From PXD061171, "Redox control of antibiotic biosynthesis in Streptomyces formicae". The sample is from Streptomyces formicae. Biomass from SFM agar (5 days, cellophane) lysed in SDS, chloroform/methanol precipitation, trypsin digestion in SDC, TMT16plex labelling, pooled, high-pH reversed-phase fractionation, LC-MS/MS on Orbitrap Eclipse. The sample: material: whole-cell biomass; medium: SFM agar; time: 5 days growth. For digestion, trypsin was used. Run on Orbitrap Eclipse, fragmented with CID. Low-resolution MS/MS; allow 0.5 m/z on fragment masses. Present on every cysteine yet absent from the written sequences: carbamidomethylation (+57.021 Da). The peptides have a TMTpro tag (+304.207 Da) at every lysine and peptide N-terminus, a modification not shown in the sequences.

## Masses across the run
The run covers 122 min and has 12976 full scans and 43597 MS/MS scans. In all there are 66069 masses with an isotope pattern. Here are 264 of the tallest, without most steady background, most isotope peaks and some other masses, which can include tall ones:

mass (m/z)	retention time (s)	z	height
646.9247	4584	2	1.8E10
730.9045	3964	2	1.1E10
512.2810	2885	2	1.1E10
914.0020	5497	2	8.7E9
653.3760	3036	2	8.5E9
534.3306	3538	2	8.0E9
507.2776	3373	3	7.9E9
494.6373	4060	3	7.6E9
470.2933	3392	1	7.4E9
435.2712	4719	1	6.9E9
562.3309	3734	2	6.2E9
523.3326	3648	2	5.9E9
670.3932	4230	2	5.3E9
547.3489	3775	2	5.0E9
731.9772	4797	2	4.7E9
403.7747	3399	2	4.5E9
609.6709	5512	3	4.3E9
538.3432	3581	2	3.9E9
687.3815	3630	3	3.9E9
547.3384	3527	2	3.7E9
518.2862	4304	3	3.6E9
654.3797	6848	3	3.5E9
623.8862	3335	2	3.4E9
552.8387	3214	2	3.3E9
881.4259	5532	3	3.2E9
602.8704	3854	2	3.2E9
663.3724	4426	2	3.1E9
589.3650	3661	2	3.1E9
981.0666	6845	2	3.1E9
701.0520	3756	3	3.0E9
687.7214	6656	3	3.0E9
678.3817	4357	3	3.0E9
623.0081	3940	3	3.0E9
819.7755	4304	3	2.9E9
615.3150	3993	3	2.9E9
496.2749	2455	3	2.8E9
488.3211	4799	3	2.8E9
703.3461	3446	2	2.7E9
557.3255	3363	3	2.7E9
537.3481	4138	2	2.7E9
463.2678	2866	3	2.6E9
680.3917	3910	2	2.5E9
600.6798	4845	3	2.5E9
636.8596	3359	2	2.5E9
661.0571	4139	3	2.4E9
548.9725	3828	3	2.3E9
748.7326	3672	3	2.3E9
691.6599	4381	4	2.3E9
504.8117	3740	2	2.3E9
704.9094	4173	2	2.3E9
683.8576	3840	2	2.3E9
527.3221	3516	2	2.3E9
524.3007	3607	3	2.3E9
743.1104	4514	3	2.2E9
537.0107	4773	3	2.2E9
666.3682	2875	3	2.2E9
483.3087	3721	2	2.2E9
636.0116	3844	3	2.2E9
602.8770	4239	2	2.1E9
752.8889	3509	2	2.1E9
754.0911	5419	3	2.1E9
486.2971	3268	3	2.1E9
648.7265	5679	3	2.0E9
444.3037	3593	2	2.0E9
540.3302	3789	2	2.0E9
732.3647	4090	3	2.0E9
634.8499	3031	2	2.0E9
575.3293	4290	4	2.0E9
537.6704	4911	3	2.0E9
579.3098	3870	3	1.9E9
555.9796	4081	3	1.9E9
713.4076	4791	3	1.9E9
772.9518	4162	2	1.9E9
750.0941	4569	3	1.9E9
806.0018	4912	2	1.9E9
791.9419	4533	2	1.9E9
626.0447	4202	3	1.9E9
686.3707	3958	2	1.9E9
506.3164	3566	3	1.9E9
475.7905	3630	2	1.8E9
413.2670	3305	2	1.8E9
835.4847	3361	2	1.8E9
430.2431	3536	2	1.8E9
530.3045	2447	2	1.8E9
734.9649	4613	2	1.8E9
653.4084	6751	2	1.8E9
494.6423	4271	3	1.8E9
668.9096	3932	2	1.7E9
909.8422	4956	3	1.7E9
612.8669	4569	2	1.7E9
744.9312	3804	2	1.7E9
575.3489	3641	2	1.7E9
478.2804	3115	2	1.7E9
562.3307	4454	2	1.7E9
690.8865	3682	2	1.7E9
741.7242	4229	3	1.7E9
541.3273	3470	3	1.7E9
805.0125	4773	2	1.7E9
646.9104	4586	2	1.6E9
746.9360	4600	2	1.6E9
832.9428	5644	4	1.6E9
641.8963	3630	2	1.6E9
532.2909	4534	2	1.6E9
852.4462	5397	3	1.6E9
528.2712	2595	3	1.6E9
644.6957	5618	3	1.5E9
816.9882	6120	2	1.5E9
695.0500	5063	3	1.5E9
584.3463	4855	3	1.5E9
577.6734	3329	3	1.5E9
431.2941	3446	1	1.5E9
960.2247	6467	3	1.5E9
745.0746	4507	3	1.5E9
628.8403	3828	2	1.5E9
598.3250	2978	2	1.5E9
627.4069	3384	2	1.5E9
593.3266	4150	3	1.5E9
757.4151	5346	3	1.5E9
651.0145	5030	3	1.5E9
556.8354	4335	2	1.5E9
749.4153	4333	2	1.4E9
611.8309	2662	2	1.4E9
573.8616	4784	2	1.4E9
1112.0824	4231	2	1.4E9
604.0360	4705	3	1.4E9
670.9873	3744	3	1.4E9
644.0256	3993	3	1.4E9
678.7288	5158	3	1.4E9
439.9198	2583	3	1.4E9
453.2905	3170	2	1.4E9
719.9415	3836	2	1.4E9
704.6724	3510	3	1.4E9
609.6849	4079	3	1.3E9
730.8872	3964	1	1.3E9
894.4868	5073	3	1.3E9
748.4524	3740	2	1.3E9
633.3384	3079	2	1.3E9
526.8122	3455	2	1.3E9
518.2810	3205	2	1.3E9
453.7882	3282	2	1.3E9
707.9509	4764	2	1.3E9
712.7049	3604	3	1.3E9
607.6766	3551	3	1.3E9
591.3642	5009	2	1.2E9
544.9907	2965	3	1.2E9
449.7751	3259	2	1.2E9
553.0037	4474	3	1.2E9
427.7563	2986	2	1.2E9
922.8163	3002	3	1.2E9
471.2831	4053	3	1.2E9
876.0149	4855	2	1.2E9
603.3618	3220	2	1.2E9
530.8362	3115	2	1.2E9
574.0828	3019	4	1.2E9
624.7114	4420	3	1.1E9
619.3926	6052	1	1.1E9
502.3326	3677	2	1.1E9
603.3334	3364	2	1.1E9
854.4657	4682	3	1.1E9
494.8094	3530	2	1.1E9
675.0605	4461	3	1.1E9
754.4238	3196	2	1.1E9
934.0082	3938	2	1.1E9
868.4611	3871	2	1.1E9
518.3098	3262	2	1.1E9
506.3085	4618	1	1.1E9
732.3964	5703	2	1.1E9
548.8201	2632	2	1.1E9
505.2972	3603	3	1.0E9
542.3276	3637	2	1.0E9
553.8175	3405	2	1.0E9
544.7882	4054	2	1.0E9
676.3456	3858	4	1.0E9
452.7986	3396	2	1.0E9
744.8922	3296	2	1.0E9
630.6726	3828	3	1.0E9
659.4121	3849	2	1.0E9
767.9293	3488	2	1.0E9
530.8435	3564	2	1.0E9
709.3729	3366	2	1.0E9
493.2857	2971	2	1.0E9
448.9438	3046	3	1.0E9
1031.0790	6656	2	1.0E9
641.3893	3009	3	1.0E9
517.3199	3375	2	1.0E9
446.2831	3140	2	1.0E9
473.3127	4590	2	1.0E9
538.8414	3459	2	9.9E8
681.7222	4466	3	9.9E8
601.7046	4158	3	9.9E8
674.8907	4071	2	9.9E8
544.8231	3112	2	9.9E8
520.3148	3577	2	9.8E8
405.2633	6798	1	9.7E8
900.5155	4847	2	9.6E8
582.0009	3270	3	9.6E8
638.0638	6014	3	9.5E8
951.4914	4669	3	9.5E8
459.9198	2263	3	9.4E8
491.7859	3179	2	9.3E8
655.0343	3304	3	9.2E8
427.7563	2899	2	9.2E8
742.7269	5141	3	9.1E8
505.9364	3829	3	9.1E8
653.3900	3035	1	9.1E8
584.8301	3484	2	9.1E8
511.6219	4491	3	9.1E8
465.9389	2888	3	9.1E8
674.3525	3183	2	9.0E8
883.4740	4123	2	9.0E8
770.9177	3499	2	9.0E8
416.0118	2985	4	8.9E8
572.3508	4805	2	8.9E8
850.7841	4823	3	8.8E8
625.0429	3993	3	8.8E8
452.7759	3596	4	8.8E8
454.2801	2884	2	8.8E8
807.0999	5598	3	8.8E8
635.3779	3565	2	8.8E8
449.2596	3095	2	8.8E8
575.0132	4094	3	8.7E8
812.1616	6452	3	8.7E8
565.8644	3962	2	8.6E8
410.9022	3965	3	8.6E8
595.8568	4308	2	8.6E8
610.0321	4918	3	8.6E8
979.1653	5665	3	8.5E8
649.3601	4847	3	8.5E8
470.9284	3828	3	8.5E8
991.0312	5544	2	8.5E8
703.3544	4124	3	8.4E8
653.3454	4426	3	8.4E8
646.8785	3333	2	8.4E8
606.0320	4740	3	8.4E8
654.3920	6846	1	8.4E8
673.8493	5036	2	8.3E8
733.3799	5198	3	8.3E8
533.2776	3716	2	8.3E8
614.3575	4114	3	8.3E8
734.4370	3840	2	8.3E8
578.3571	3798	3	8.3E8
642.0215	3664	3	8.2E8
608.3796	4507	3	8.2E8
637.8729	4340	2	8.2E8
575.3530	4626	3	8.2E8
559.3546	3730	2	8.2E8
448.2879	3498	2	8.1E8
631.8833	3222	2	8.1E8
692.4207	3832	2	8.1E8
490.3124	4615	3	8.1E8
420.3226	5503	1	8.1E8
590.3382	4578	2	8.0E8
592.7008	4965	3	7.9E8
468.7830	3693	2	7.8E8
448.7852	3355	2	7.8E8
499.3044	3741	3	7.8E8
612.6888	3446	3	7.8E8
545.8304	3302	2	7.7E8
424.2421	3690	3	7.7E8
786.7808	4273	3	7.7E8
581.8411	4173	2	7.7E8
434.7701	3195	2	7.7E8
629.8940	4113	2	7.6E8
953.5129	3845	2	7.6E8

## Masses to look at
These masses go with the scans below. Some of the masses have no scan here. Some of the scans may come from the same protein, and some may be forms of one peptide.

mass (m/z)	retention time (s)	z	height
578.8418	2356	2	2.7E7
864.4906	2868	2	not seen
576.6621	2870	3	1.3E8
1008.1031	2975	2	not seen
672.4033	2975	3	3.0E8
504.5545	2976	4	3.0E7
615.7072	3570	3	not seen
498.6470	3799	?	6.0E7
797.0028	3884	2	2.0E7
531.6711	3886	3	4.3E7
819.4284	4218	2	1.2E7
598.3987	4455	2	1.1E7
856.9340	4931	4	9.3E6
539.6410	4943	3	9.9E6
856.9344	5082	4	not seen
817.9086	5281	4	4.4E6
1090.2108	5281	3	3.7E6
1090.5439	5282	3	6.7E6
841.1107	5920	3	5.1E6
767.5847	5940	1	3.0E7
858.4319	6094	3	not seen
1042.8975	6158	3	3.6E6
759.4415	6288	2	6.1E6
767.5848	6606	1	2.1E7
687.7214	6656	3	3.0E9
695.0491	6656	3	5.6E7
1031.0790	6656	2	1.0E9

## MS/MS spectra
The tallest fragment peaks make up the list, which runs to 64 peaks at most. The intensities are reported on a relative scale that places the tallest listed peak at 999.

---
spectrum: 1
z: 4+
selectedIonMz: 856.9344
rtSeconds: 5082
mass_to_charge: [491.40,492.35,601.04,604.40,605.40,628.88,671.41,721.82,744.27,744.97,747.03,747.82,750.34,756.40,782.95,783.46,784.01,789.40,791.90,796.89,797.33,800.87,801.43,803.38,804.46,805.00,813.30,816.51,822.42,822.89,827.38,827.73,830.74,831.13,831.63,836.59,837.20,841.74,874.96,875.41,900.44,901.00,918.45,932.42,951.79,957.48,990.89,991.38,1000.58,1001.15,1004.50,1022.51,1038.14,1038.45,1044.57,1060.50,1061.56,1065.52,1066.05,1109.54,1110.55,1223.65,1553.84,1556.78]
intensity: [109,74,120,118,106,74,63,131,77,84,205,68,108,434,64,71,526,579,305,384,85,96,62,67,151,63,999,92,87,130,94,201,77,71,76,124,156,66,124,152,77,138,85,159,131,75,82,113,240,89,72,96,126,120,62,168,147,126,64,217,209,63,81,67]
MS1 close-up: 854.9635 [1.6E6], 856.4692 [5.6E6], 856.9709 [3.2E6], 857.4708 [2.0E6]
Top hit: no confident match

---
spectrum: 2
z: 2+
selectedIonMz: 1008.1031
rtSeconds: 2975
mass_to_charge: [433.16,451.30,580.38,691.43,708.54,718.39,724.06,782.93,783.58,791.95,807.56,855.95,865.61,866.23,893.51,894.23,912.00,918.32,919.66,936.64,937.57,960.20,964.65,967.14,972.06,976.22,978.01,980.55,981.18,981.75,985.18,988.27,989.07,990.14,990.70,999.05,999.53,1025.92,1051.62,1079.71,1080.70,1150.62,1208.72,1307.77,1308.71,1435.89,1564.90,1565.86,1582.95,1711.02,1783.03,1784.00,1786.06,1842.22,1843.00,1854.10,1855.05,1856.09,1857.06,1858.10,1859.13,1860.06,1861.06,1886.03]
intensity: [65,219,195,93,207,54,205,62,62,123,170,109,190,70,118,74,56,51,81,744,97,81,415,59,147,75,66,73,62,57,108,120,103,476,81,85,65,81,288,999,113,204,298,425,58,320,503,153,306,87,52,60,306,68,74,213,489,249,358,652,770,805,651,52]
Top hit: QKVDEVQEK
Confidence in the match: confident, 99%
Runners-up: nothing close
Annotated peaks:
m/z 433.16: b1
m/z 451.30: y1
m/z 580.38: y2
m/z 691.43: y3-NH3
m/z 708.54: y3
m/z 718.39: b7++
m/z 791.95: y8++
m/z 807.56: y4
m/z 865.61: b2
m/z 936.64: y5 or a3
m/z 964.65: b3
m/z 999.05: parent-H2O++
m/z 1051.62: y6
m/z 1079.71: b4
m/z 1080.70: b4 13C
m/z 1150.62: y7
m/z 1208.72: b5
m/z 1307.77: b6
m/z 1308.71: b6 13C
m/z 1435.89: b7
m/z 1564.90: b8
m/z 1565.86: b8 13C
m/z 1582.95: y8

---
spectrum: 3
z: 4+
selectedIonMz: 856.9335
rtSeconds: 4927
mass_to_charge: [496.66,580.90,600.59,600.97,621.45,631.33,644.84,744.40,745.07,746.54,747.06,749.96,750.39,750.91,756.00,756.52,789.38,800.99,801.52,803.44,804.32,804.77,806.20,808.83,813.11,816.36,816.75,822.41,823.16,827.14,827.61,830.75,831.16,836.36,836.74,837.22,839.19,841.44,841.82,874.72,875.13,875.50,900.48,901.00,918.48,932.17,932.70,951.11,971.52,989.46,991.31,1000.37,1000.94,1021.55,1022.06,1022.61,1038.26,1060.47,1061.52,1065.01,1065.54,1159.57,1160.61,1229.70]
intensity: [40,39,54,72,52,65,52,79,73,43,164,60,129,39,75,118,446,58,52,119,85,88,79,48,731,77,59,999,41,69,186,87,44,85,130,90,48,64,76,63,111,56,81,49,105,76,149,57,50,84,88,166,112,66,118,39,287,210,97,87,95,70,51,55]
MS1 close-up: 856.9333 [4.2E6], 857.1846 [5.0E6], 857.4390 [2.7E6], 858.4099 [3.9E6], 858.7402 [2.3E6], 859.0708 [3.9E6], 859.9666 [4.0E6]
Top hit: RGTGSPQATQQALQALESHVAAN(deam)GDGFLHGT
Confidence in the match: likely, 80%
Runners-up: another sequence or form (unlikely, 20%)
Annotated peaks:
m/z 631.33: y6
m/z 789.38: b20+++
m/z 803.44: y8
m/z 836.74: b22+++
m/z 875.13: b23+++
m/z 900.48: b15++ or y9-H2O
m/z 918.48: y9
m/z 989.46: y10
m/z 1000.37: b27+++
m/z 1038.26: b28+++
m/z 1060.47: y11
m/z 1061.52: y11 13C
m/z 1065.54: b18++
m/z 1159.57: y12

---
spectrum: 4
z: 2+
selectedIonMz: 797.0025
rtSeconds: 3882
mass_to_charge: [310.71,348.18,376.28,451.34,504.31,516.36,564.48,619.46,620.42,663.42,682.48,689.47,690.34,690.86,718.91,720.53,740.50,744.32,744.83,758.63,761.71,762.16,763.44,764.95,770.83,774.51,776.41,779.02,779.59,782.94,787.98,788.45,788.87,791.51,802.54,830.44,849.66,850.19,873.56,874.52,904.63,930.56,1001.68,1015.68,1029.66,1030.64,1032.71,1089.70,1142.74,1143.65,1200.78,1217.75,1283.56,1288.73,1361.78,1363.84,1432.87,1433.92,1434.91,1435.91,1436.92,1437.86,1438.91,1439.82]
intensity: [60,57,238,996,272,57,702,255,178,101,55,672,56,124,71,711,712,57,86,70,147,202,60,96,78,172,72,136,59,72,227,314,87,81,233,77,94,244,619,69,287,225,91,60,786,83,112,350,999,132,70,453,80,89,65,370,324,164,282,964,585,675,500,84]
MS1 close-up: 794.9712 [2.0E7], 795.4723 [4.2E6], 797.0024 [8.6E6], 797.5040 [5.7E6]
Top hit: AQGQIAGVIK
Confidence in the match: confident, 99%
Runners-up: nothing close
Annotated peaks:
m/z 348.18: a1
m/z 376.28: b1
m/z 451.34: y1
m/z 504.31: b2
m/z 564.48: y2
m/z 663.42: y3
m/z 689.47: b4
m/z 690.34: b4 13C
m/z 720.53: y4
m/z 774.51: y5-NH3 or a5
m/z 788.45: parent-H2O++
m/z 791.51: y5
m/z 802.54: b5
m/z 873.56: b6
m/z 874.52: b6 13C
m/z 904.63: y6
m/z 930.56: b7
m/z 1001.68: a8
m/z 1015.68: y7-NH3
m/z 1029.66: b8
m/z 1030.64: b8 13C
m/z 1032.71: y7
m/z 1089.70: y8
m/z 1142.74: b9
m/z 1143.65: b9 13C
m/z 1200.78: y9-NH3
m/z 1217.75: y9

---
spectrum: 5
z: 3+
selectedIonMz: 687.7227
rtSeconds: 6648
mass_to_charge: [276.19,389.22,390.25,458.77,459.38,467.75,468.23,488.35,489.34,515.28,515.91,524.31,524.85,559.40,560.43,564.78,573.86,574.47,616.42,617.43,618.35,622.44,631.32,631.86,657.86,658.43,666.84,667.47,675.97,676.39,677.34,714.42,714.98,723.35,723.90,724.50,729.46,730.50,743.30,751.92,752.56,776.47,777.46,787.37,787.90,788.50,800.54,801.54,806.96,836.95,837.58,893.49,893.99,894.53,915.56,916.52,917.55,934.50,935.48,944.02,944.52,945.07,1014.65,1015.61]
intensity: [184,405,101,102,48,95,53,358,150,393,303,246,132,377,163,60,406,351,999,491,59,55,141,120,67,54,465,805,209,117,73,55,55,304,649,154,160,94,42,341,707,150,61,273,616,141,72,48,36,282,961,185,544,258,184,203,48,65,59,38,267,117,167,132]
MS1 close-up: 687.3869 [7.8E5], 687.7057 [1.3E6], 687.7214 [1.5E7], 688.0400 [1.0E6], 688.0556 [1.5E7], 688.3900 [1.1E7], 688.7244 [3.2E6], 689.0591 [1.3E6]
Top hit: DADAVGTLVDALGAVITR
Confidence in the match: confident, 99%
Runners-up: nothing close
Annotated peaks:
m/z 276.19: y2
m/z 389.22: y3
m/z 390.25: y3 13C
m/z 488.35: y4
m/z 489.34: y4 13C
m/z 559.40: y5
m/z 560.43: y5 13C
m/z 573.86: b9++
m/z 616.42: y6
m/z 617.43: y6 13C
m/z 622.44: b10-H2O++
m/z 631.32: b10++
m/z 657.86: b11-H2O++
m/z 666.84: b11++
m/z 714.42: b12-H2O++
m/z 723.35: b12++
m/z 729.46: y7
m/z 730.50: y7 13C
m/z 751.92: b13++
m/z 776.47: b5
m/z 777.46: b5 13C
m/z 787.90: b14++
m/z 800.54: y8
m/z 836.95: b15++
m/z 893.99: b16++
m/z 915.56: y9
m/z 916.52: b7-H2O
m/z 917.55: b7-H2O 13C
m/z 934.50: b7
m/z 944.52: b17++
m/z 1014.65: y10
m/z 1015.61: y10 13C

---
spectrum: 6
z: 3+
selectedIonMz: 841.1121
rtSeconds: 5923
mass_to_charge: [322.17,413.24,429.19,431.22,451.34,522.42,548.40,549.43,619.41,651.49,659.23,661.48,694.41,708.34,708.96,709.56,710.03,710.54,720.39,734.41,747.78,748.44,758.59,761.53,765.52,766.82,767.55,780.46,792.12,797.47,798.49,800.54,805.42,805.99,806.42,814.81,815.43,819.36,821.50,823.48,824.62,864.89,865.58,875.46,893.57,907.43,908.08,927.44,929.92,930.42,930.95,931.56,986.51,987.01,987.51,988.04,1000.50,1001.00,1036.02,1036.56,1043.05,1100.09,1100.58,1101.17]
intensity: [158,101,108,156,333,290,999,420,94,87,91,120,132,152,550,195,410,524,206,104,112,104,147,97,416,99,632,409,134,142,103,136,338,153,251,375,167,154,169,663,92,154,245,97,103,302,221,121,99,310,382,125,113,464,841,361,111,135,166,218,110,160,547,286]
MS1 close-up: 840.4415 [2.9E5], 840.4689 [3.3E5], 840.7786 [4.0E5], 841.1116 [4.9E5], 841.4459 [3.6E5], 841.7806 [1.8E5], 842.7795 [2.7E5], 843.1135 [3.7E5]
Top hit: QAVGDDTFYDIVQGWAK
Confidence in the match: probable, 90%
Runners-up: nothing close
Annotated peaks:
m/z 451.34: y1
m/z 522.42: y2
m/z 651.49: b9++
m/z 708.34: y3
m/z 708.96: b10++
m/z 748.44: y4-NH3
m/z 765.52: y4
m/z 814.81: b12++
m/z 875.46: y5-H2O
m/z 893.57: y5
m/z 907.43: b14++
m/z 1000.50: b15++ or y15-H2O++
m/z 1036.02: b16++ or y16-H2O++

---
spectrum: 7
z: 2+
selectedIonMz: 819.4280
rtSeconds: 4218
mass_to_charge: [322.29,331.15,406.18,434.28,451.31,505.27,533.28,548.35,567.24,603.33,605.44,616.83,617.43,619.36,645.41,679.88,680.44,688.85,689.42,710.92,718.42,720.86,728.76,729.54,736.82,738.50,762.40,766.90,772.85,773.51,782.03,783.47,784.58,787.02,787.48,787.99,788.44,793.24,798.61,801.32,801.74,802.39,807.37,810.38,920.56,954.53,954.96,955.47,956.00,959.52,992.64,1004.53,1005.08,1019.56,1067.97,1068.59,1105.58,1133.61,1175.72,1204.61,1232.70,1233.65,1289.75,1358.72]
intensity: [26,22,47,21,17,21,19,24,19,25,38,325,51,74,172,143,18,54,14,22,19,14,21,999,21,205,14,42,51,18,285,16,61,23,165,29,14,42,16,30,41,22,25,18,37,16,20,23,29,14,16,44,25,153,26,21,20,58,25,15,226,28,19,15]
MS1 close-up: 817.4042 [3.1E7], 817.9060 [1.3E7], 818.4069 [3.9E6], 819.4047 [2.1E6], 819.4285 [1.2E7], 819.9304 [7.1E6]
Top hit: EVGGCIVNVGSVSG
Confidence in the match: probable, 90%
Runners-up: nothing close
Annotated peaks:
m/z 331.15: y4-H2O
m/z 434.28: b1
m/z 807.37: b5
m/z 920.56: b6
m/z 1019.56: b7
m/z 1133.61: b8
m/z 1232.70: b9
m/z 1233.65: b9 13C
m/z 1289.75: b10
m/z 1358.72: b11-H2O

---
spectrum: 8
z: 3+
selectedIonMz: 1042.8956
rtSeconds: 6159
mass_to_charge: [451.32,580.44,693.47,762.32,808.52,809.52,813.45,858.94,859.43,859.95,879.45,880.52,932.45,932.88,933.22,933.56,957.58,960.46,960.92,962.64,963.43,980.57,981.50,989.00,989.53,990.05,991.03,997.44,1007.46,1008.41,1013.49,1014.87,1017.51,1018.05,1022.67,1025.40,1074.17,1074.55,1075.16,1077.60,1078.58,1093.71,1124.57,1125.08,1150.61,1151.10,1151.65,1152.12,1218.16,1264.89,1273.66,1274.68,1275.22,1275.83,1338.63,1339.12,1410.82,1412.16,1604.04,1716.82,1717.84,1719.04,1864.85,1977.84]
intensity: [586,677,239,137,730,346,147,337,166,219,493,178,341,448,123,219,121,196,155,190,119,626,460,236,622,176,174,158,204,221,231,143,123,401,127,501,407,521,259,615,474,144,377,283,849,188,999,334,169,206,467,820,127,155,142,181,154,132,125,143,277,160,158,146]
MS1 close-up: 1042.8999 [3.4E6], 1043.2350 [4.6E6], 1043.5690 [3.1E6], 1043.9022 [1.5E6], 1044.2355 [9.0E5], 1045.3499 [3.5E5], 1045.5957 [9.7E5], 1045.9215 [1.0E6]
Top hit: VEATGEADPVSQDIFIGITADLEK
Confidence in the match: confident, 99%
Runners-up: nothing close
Annotated peaks:
m/z 451.32: y1
m/z 580.44: y2
m/z 693.47: y3
m/z 762.32: b5
m/z 808.52: y4
m/z 809.52: y4 13C
m/z 858.94: b14++
m/z 879.45: y5
m/z 880.52: y5 13C
m/z 932.88: b15++
m/z 962.64: b7 or y6-H2O
m/z 980.57: y6
m/z 981.50: y6 13C
m/z 989.00: b16++
m/z 1017.51: b17++
m/z 1025.40: y16++
m/z 1074.55: b18++
m/z 1077.60: b8
m/z 1078.58: b8 13C
m/z 1093.71: y7
m/z 1124.57: b19++
m/z 1150.61: y8
m/z 1151.10: b20-H2O++
m/z 1273.66: b10
m/z 1339.12: b23++
m/z 1410.82: y10
m/z 1716.82: b14

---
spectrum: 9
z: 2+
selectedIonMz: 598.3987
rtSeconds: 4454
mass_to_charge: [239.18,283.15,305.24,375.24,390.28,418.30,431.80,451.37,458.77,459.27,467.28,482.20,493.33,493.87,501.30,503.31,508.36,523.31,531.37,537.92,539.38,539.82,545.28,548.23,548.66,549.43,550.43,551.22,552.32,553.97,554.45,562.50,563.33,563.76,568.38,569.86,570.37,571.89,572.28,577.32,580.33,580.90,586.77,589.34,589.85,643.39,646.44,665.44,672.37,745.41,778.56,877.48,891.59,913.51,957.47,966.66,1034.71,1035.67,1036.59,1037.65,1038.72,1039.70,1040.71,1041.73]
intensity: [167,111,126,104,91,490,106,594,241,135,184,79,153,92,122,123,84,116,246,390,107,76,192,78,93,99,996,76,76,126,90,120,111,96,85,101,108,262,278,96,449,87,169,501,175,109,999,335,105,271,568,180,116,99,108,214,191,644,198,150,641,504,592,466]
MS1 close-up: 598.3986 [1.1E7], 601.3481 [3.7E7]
Top hit: unassigned

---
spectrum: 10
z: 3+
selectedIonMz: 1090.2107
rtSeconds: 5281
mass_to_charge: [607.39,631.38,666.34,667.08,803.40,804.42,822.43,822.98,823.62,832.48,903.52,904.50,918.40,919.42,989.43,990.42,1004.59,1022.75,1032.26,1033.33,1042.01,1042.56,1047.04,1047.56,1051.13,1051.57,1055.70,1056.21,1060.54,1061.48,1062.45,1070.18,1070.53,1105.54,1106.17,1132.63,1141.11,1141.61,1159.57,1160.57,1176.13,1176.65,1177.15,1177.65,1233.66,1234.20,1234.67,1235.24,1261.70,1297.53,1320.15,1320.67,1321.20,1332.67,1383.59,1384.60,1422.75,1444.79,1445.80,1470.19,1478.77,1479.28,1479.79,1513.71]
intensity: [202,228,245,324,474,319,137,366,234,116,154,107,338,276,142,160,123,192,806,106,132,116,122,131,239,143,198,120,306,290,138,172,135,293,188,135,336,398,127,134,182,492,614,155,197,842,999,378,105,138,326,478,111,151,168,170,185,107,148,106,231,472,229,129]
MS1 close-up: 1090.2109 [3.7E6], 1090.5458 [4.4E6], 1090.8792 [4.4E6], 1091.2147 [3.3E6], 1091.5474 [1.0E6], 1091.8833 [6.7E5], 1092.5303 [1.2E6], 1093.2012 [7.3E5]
Top hit: GTGSPQATQQALQALESHVAAN(deam)GDGFLHGT
Confidence in the match: probable, 85%
Runners-up: another sequence or form (unlikely, 15%)
Annotated peaks:
m/z 607.39: b4
m/z 631.38: y6
m/z 803.40: y8
m/z 804.42: y8 13C
m/z 832.48: b6
m/z 903.52: b7
m/z 904.50: b7 13C
m/z 918.40: y9
m/z 989.43: y10
m/z 1004.59: b8
m/z 1042.56: y11-H2O
m/z 1055.70: b18++
m/z 1060.54: y11
m/z 1105.54: b19++
m/z 1132.63: b9
m/z 1159.57: y12
m/z 1176.13: b21++
m/z 1233.66: b22++
m/z 1320.15: b24++
m/z 1383.59: y14
m/z 1384.60: y14 13C
m/z 1444.79: b12

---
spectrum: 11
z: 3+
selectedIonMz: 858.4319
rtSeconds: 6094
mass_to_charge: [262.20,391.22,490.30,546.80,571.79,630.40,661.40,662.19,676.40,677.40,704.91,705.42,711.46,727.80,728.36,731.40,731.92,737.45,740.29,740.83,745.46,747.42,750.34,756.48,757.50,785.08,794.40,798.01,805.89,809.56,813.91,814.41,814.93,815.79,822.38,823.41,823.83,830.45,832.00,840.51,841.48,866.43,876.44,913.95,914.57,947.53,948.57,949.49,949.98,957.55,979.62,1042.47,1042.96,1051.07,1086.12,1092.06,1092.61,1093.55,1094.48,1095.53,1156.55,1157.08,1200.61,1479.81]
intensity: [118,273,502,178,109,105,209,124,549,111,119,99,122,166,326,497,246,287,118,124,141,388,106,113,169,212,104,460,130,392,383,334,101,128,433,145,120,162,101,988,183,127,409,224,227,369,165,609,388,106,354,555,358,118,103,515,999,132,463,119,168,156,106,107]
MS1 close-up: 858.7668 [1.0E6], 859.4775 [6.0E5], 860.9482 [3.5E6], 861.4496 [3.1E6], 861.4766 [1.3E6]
Top hit: FEEVGLINDSAFAEAWVESR
Confidence in the match: confident, 99%
Runners-up: nothing close
Annotated peaks:
m/z 262.20: y2
m/z 391.22: y3
m/z 490.30: y4
m/z 661.40: b9++
m/z 676.40: y5
m/z 677.40: y5 13C
m/z 704.91: b10++
m/z 731.40: b11-H2O++
m/z 740.29: b11++
m/z 747.42: y6
m/z 798.01: y14++
m/z 809.56: b4
m/z 813.91: b12++
m/z 840.51: b13-H2O++
m/z 866.43: b5
m/z 876.44: y7
m/z 913.95: b14++
m/z 947.53: y8
m/z 948.57: y8 13C
m/z 949.49: b15++
m/z 979.62: b6
m/z 1042.47: b16++
m/z 1092.06: b17++
m/z 1094.48: y9
m/z 1095.53: y9 13C
m/z 1156.55: b18++
m/z 1479.81: b11

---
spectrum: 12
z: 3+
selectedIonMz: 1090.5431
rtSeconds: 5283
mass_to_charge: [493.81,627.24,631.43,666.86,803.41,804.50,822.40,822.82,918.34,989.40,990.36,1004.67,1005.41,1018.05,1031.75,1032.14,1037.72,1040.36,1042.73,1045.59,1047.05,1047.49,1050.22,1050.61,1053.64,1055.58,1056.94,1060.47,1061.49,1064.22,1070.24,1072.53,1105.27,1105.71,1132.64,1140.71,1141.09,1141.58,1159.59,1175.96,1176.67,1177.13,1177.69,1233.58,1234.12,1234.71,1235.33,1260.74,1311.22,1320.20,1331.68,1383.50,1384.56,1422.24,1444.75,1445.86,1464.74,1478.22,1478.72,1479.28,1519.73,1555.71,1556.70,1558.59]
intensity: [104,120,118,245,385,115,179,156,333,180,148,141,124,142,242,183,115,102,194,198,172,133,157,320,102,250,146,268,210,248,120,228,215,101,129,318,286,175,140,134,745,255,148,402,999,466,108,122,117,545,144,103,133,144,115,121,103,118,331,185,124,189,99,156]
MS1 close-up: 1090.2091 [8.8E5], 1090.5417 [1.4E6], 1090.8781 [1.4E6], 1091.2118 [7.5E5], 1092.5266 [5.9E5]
Top hit: GTGSPQATQQALQALESHVAAN(deam)GDGFLHGT via the M+1 peak
Confidence in the match: likely, 75%
Runners-up: another sequence or form (unlikely, 25%)
Annotated peaks:
m/z 631.43: y6
m/z 803.41: y8
m/z 804.50: y8 13C
m/z 918.34: y9
m/z 989.40: y10
m/z 1004.67: b8
m/z 1005.41: y20++
m/z 1031.75: b28+++
m/z 1050.61: b29+++
m/z 1055.58: b18++
m/z 1060.47: y11
m/z 1061.49: y11 13C
m/z 1105.27: b19++
m/z 1132.64: b9
m/z 1140.71: b20++
m/z 1159.59: y12
m/z 1234.12: b22++
m/z 1260.74: b10
m/z 1331.68: b11 or y26++
m/z 1383.50: y14
m/z 1444.75: b12
m/z 1478.72: b27++
m/z 1555.71: b13-NH3
m/z 1556.70: b13-NH3 13C

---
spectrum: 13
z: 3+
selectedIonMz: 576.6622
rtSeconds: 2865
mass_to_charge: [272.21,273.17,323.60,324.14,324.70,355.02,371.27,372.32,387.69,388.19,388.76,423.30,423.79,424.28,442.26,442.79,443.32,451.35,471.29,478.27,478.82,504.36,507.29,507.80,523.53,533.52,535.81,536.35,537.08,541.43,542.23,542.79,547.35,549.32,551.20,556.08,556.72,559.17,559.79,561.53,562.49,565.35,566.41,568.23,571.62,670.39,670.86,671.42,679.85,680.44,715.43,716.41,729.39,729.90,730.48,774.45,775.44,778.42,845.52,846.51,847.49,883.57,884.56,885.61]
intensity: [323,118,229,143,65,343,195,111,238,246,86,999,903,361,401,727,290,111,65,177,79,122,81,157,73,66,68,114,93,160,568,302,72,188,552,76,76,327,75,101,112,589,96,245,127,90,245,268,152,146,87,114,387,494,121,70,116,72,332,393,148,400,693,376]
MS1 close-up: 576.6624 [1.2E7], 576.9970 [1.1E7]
Top hit: QAAAQAPAGSTVVPR
Confidence in the match: probable, 90%
Runners-up: nothing close
Annotated peaks:
m/z 272.21: y2
m/z 371.27: y3
m/z 442.26: y9++
m/z 478.27: y10++
m/z 504.36: b2
m/z 507.29: b8++
m/z 535.81: b9++
m/z 542.23: y11++
m/z 547.35: a3
m/z 715.43: y7
m/z 729.39: b13++
m/z 774.45: b5
m/z 845.52: b6
m/z 883.57: y9

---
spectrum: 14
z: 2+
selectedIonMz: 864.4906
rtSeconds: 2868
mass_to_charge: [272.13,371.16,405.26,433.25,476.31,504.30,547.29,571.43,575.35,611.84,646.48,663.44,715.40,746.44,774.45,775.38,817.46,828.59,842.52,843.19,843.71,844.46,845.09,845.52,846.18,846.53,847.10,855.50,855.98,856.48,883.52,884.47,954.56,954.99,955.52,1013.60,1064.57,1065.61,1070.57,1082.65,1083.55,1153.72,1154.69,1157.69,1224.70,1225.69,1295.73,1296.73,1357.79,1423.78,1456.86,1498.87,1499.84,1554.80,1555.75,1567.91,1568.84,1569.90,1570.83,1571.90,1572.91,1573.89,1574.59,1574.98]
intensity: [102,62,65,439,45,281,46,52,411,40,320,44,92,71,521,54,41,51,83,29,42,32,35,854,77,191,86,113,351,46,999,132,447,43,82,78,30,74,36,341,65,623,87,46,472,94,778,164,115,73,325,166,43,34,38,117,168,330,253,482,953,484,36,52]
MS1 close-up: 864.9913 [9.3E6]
Same neutral mass as scan 13, in a different charge state and at about the same time. The peaks in common include that scan's b2, b5, b6, y2, y3, y7 and y9.
Top hit: QAAAQAPAGSTVVPR
Confidence in the match: confident, 99%
Runners-up: nothing close
Annotated peaks:
m/z 272.13: y2
m/z 371.16: y3
m/z 405.26: a1
m/z 433.25: b1
m/z 476.31: a2
m/z 504.30: b2
m/z 547.29: a3
m/z 571.43: y5
m/z 575.35: b3
m/z 646.48: b4
m/z 715.40: y7
m/z 746.44: a5
m/z 774.45: b5
m/z 775.38: b5 13C
m/z 817.46: a6
m/z 828.59: b6-NH3
m/z 845.52: b6
m/z 855.98: parent-H2O++
m/z 883.52: y9
m/z 884.47: y9 13C
m/z 954.56: y10
m/z 1013.60: b8
m/z 1064.57: y11-H2O
m/z 1065.61: y11-NH3
m/z 1070.57: b9
m/z 1082.65: y11
m/z 1083.55: y11 13C
m/z 1153.72: y12
m/z 1154.69: y12 13C
m/z 1157.69: b10
m/z 1224.70: y13
m/z 1225.69: y13 13C
m/z 1295.73: y14
m/z 1296.73: y14 13C
m/z 1357.79: b12
m/z 1456.86: b13

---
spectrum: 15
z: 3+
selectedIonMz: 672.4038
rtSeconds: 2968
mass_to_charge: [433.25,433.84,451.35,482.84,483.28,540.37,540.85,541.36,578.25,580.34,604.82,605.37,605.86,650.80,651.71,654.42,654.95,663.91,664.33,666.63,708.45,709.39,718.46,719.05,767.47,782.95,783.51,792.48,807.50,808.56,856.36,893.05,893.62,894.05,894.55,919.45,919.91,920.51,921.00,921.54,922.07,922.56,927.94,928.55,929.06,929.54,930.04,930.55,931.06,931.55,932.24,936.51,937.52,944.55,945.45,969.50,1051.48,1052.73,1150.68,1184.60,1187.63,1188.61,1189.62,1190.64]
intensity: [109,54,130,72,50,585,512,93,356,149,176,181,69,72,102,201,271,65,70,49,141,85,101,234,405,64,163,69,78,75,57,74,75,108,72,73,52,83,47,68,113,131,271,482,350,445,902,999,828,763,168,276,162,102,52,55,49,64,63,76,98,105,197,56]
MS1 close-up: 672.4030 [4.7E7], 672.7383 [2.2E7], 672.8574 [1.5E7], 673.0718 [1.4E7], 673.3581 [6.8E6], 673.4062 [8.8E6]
The same neutral mass as scan 2, at another charge and at about the same time. Recurring here: that scan's b7++, y1, y2, y3, y4, y6 and y7.
Top hit: QKVDEVQEK
Confidence in the match: confident, 99%
Runners-up: nothing close
Annotated peaks:
m/z 451.35: y1
m/z 482.84: b3++
m/z 540.37: b4++
m/z 580.34: y2
m/z 604.82: b5++
m/z 654.42: b6++
m/z 708.45: y3
m/z 709.39: y3 13C
m/z 718.46: b7++
m/z 807.50: y4
m/z 936.51: y5
m/z 937.52: y5 13C
m/z 1051.48: y6
m/z 1150.68: y7

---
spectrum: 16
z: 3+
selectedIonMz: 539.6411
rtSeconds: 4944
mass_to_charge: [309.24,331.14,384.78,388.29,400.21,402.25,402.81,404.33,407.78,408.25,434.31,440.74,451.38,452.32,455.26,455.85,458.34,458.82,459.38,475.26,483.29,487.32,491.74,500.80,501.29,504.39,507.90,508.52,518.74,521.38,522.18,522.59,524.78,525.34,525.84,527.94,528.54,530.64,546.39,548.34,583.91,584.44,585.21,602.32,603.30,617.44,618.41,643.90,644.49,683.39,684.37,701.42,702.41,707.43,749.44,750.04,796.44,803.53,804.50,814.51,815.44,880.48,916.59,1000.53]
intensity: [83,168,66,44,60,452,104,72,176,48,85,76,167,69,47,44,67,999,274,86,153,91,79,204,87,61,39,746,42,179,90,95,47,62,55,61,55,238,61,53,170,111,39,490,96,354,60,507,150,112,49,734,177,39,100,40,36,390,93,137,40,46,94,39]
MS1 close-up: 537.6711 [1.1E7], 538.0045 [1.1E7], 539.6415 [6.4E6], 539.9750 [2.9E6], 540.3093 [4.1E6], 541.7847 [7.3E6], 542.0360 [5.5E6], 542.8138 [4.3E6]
Top hit: no peptide assigned

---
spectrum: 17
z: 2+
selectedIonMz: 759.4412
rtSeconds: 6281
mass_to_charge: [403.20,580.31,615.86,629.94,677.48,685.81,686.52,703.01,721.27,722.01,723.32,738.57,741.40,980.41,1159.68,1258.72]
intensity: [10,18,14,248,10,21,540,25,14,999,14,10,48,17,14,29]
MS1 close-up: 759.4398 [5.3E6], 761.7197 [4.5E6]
Top hit: LVAVEIDDVLAG
Confidence in the match: possible, 60%
Runners-up: another sequence or form (possible, 40%)
Annotated peaks:
m/z 629.94: b9++
m/z 1159.68: b8
m/z 1258.72: b9

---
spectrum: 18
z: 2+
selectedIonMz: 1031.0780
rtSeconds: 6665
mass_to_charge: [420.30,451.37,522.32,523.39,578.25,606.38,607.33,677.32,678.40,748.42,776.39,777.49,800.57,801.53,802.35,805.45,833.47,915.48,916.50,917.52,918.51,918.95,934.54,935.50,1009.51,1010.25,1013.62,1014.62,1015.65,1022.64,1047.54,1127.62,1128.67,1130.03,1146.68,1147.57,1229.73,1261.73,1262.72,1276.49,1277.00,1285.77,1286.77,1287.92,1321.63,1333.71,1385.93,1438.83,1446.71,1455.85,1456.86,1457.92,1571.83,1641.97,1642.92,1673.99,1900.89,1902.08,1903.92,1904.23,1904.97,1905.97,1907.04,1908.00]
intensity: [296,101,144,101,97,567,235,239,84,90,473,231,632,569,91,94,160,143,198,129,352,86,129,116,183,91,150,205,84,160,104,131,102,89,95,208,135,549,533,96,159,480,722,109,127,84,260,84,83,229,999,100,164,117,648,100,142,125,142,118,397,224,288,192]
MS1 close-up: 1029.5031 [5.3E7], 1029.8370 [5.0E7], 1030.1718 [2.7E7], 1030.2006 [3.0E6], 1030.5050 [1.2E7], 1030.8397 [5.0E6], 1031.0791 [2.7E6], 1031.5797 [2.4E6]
The same neutral mass as scan 5, at another charge and at about the same time. Recurring here: scan 5's b5, b7, y8, y9 and y10.
Top hit: DADAVGTLVDALGAVITR
Confidence in the match: confident, 99%
Runners-up: nothing close
Annotated peaks:
m/z 420.30: b1
m/z 578.25: a3
m/z 606.38: b3
m/z 607.33: b3 13C
m/z 677.32: b4
m/z 678.40: b4 13C
m/z 748.42: a5
m/z 776.39: b5
m/z 777.49: b5 13C
m/z 800.57: y8
m/z 805.45: a6
m/z 833.47: b6
m/z 915.48: y9
m/z 916.50: b7-H2O
m/z 917.52: b7-H2O 13C
m/z 934.54: b7
m/z 1014.62: y10
m/z 1015.65: y10 13C
m/z 1047.54: b8
m/z 1127.62: y11
m/z 1146.68: b9
m/z 1261.73: b10
m/z 1262.72: b10 13C
m/z 1285.77: y13
m/z 1438.83: y15-NH3
m/z 1455.85: y15
m/z 1641.97: y17

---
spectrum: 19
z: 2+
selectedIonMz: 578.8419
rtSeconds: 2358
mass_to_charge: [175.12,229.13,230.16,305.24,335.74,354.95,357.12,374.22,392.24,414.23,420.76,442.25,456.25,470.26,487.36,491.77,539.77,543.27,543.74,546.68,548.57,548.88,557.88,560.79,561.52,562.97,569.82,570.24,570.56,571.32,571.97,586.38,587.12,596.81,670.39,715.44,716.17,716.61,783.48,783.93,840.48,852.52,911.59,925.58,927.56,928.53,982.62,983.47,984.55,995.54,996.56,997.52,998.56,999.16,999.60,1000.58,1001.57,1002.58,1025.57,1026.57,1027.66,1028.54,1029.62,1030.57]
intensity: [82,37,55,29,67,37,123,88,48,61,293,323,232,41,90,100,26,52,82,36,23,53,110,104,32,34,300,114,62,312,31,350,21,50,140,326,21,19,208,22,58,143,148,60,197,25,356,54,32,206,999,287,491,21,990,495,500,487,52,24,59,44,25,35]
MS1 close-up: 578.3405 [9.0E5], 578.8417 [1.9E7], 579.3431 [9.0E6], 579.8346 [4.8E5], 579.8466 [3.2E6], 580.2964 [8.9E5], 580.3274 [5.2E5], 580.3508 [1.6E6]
Top hit: HEVLGAAR
Confidence in the match: confident, 99%
Runners-up: nothing close
Annotated peaks:
m/z 175.12: y1
m/z 229.13: y2-NH3
m/z 357.12: y4-NH3
m/z 374.22: y4
m/z 414.23: a1
m/z 420.76: b5++
m/z 442.25: b1
m/z 456.25: b6++
m/z 470.26: y5-NH3
m/z 487.36: y5
m/z 491.77: b7++
m/z 543.27: a2
m/z 569.82: parent-H2O++
m/z 571.32: b2
m/z 586.38: y6
m/z 670.39: b3
m/z 715.44: y7
m/z 783.48: b4
m/z 840.48: b5
m/z 911.59: b6
m/z 982.62: b7
m/z 983.47: b7 13C

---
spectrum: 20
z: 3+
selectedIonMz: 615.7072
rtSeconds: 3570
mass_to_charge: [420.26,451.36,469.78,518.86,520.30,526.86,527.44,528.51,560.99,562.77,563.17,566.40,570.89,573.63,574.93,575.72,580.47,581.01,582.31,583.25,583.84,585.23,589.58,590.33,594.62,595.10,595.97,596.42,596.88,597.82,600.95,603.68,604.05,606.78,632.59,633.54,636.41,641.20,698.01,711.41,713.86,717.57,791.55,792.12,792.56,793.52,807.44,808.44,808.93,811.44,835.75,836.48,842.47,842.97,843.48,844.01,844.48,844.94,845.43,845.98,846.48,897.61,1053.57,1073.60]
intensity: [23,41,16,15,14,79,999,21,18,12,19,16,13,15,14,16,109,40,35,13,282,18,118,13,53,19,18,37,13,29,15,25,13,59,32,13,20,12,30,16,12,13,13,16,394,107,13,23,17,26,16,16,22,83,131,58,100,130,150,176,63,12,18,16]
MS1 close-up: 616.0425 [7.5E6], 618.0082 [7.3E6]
Top hit: NSKDPLMK
Confidence in the match: likely, 80%
Runners-up: another sequence or form (unlikely, 20%)
Annotated peaks:
m/z 451.36: y1
m/z 527.44: b4++
m/z 582.31: y2
m/z 583.25: y2 13C
m/z 632.59: b6++
m/z 698.01: b7++
m/z 792.56: y4
m/z 793.52: y4 13C

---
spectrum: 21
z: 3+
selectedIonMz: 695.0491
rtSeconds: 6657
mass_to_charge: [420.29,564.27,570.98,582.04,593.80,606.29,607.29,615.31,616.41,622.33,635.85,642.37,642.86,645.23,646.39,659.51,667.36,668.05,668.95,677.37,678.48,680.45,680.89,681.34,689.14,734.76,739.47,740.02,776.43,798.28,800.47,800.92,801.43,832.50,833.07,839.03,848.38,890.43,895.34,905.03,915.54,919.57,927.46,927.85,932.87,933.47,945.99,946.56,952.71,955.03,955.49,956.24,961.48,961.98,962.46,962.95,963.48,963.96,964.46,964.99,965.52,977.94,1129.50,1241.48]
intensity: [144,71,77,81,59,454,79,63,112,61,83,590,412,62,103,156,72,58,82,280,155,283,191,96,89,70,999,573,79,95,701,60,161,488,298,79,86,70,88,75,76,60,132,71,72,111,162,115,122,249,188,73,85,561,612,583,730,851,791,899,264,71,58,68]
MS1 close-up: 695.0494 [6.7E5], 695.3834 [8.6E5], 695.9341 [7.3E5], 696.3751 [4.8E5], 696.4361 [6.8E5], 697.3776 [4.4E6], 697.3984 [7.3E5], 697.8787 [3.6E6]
Top hit: not identified

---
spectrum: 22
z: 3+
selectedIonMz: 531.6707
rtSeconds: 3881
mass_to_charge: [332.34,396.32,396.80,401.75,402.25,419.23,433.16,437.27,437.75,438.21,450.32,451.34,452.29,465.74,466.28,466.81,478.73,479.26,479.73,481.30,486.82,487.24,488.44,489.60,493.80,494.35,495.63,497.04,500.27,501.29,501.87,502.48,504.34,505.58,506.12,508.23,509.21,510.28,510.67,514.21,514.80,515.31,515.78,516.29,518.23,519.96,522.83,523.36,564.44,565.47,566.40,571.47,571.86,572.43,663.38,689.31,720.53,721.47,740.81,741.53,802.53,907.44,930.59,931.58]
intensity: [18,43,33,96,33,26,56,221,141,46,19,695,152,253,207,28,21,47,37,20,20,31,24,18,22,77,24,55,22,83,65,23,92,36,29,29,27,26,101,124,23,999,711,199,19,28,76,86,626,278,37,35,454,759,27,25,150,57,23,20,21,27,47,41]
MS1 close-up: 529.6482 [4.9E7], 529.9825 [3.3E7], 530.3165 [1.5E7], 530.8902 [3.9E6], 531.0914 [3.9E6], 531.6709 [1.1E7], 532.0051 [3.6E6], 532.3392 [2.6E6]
Same neutral mass as scan 4, in a different charge state and at about the same time. Recurring here: that scan's b2, b4, b5, b7, y1, y2, y3 and y4.
Top hit: AQGQIAGVIK
Confidence in the match: confident, 99%
Runners-up: nothing close
Annotated peaks:
m/z 396.32: y5++
m/z 401.75: b5++
m/z 437.27: b6++
m/z 451.34: y1
m/z 452.29: y1 13C
m/z 465.74: b7++
m/z 504.34: b2
m/z 515.31: b8++
m/z 564.44: y2
m/z 565.47: y2 13C
m/z 571.86: b9++
m/z 663.38: y3
m/z 689.31: b4
m/z 720.53: y4
m/z 721.47: y4 13C
m/z 802.53: b5
m/z 930.59: b7

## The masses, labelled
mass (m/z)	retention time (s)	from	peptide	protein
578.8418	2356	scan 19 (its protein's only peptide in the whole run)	HEVLGAAR	Uncharacterized protein (A0A291Q5F9) (rests on one peptide)
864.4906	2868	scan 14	QAAAQAPAGSTVVPR	3-oxoacyl-[acyl-carrier protein] reductase (A0A291QMR7)
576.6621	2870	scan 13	QAAAQAPAGSTVVPR	3-oxoacyl-[acyl-carrier protein] reductase (A0A291QMR7)
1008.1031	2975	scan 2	QKVDEVQEK	Uncharacterized protein (A0A291QG26)
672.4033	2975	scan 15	QKVDEVQEK	Uncharacterized protein (A0A291QG26)
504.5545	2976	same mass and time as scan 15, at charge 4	QKVDEVQEK	Uncharacterized protein (A0A291QG26)
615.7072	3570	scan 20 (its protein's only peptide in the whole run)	NSKDPLMK (uncertain)	Zn-dependent protease with chaperone function (A0A291Q7X8), if the peptide is right (rests on one peptide)
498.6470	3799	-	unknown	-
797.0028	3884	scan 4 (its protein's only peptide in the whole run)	AQGQIAGVIK	Repressor CsoR of the copZA operon (A0A291QMM9) (rests on one peptide)
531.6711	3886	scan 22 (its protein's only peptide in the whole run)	AQGQIAGVIK	Repressor CsoR of the copZA operon (A0A291QMM9) (rests on one peptide)
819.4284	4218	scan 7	EVGGCIVNVGSVSG	3-oxoacyl-[acyl-carrier protein] reductase (A0A291QMR7)
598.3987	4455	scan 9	unknown	-
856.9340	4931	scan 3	RGTGSPQATQQALQALESHVAAN(deam)GDGFLHGT (uncertain)	Uncharacterized protein (A0A291QG26), if the peptide is right
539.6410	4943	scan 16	unknown	-
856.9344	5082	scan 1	unknown	-
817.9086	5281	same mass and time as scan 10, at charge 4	GTGSPQATQQALQALESHVAAN(deam)GDGFLHGT	Uncharacterized protein (A0A291QG26)
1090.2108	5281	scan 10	GTGSPQATQQALQALESHVAAN(deam)GDGFLHGT	Uncharacterized protein (A0A291QG26)
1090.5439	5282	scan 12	GTGSPQATQQALQALESHVAAN(deam)GDGFLHGT via the M+1 peak (uncertain)	Uncharacterized protein (A0A291QG26), if the peptide is right
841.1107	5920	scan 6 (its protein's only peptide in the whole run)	QAVGDDTFYDIVQGWAK	Aminopeptidase N (A0A291QA87) (rests on one peptide)
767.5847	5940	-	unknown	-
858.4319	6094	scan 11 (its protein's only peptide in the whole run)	FEEVGLINDSAFAEAWVESR	recX (rests on one peptide)
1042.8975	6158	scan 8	VEATGEADPVSQDIFIGITADLEK	Non-specific DNA-binding protein Dps / Iron-binding ferritin-like antioxidant protein / Ferroxidase (A0A291QH19)
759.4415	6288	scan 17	LVAVEIDDVLAG (uncertain)	rsmA, if the peptide is right
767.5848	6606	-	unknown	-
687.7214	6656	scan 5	DADAVGTLVDALGAVITR	Non-specific DNA-binding protein Dps / Iron-binding ferritin-like antioxidant protein / Ferroxidase (A0A291QH19)
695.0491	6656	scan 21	unknown	-
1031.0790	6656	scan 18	DADAVGTLVDALGAVITR	Non-specific DNA-binding protein Dps / Iron-binding ferritin-like antioxidant protein / Ferroxidase (A0A291QH19)

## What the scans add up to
- Scans 2, 10 and 15: 2 peptides of Uncharacterized protein (KY5_5377c, A0A291QG26). These scans cover residues 21-29 and 49-78 of its 78 residues. Scans 3 and 12 may belong here too.
- Scans 5, 8 and 18: 2 peptides of Non-specific DNA-binding protein Dps / Iron-binding ferritin-like antioxidant protein / Ferroxidase (KY5_5884, A0A291QH19). These scans cover residues 101-118 and 123-146 of its 156 residues.
- Scans 7, 13 and 14: 2 peptides of 3-oxoacyl-[acyl-carrier protein] reductase (KY5_7981c, A0A291QMR7). These scans cover residues 47-61 and 132-145 of its 257 residues.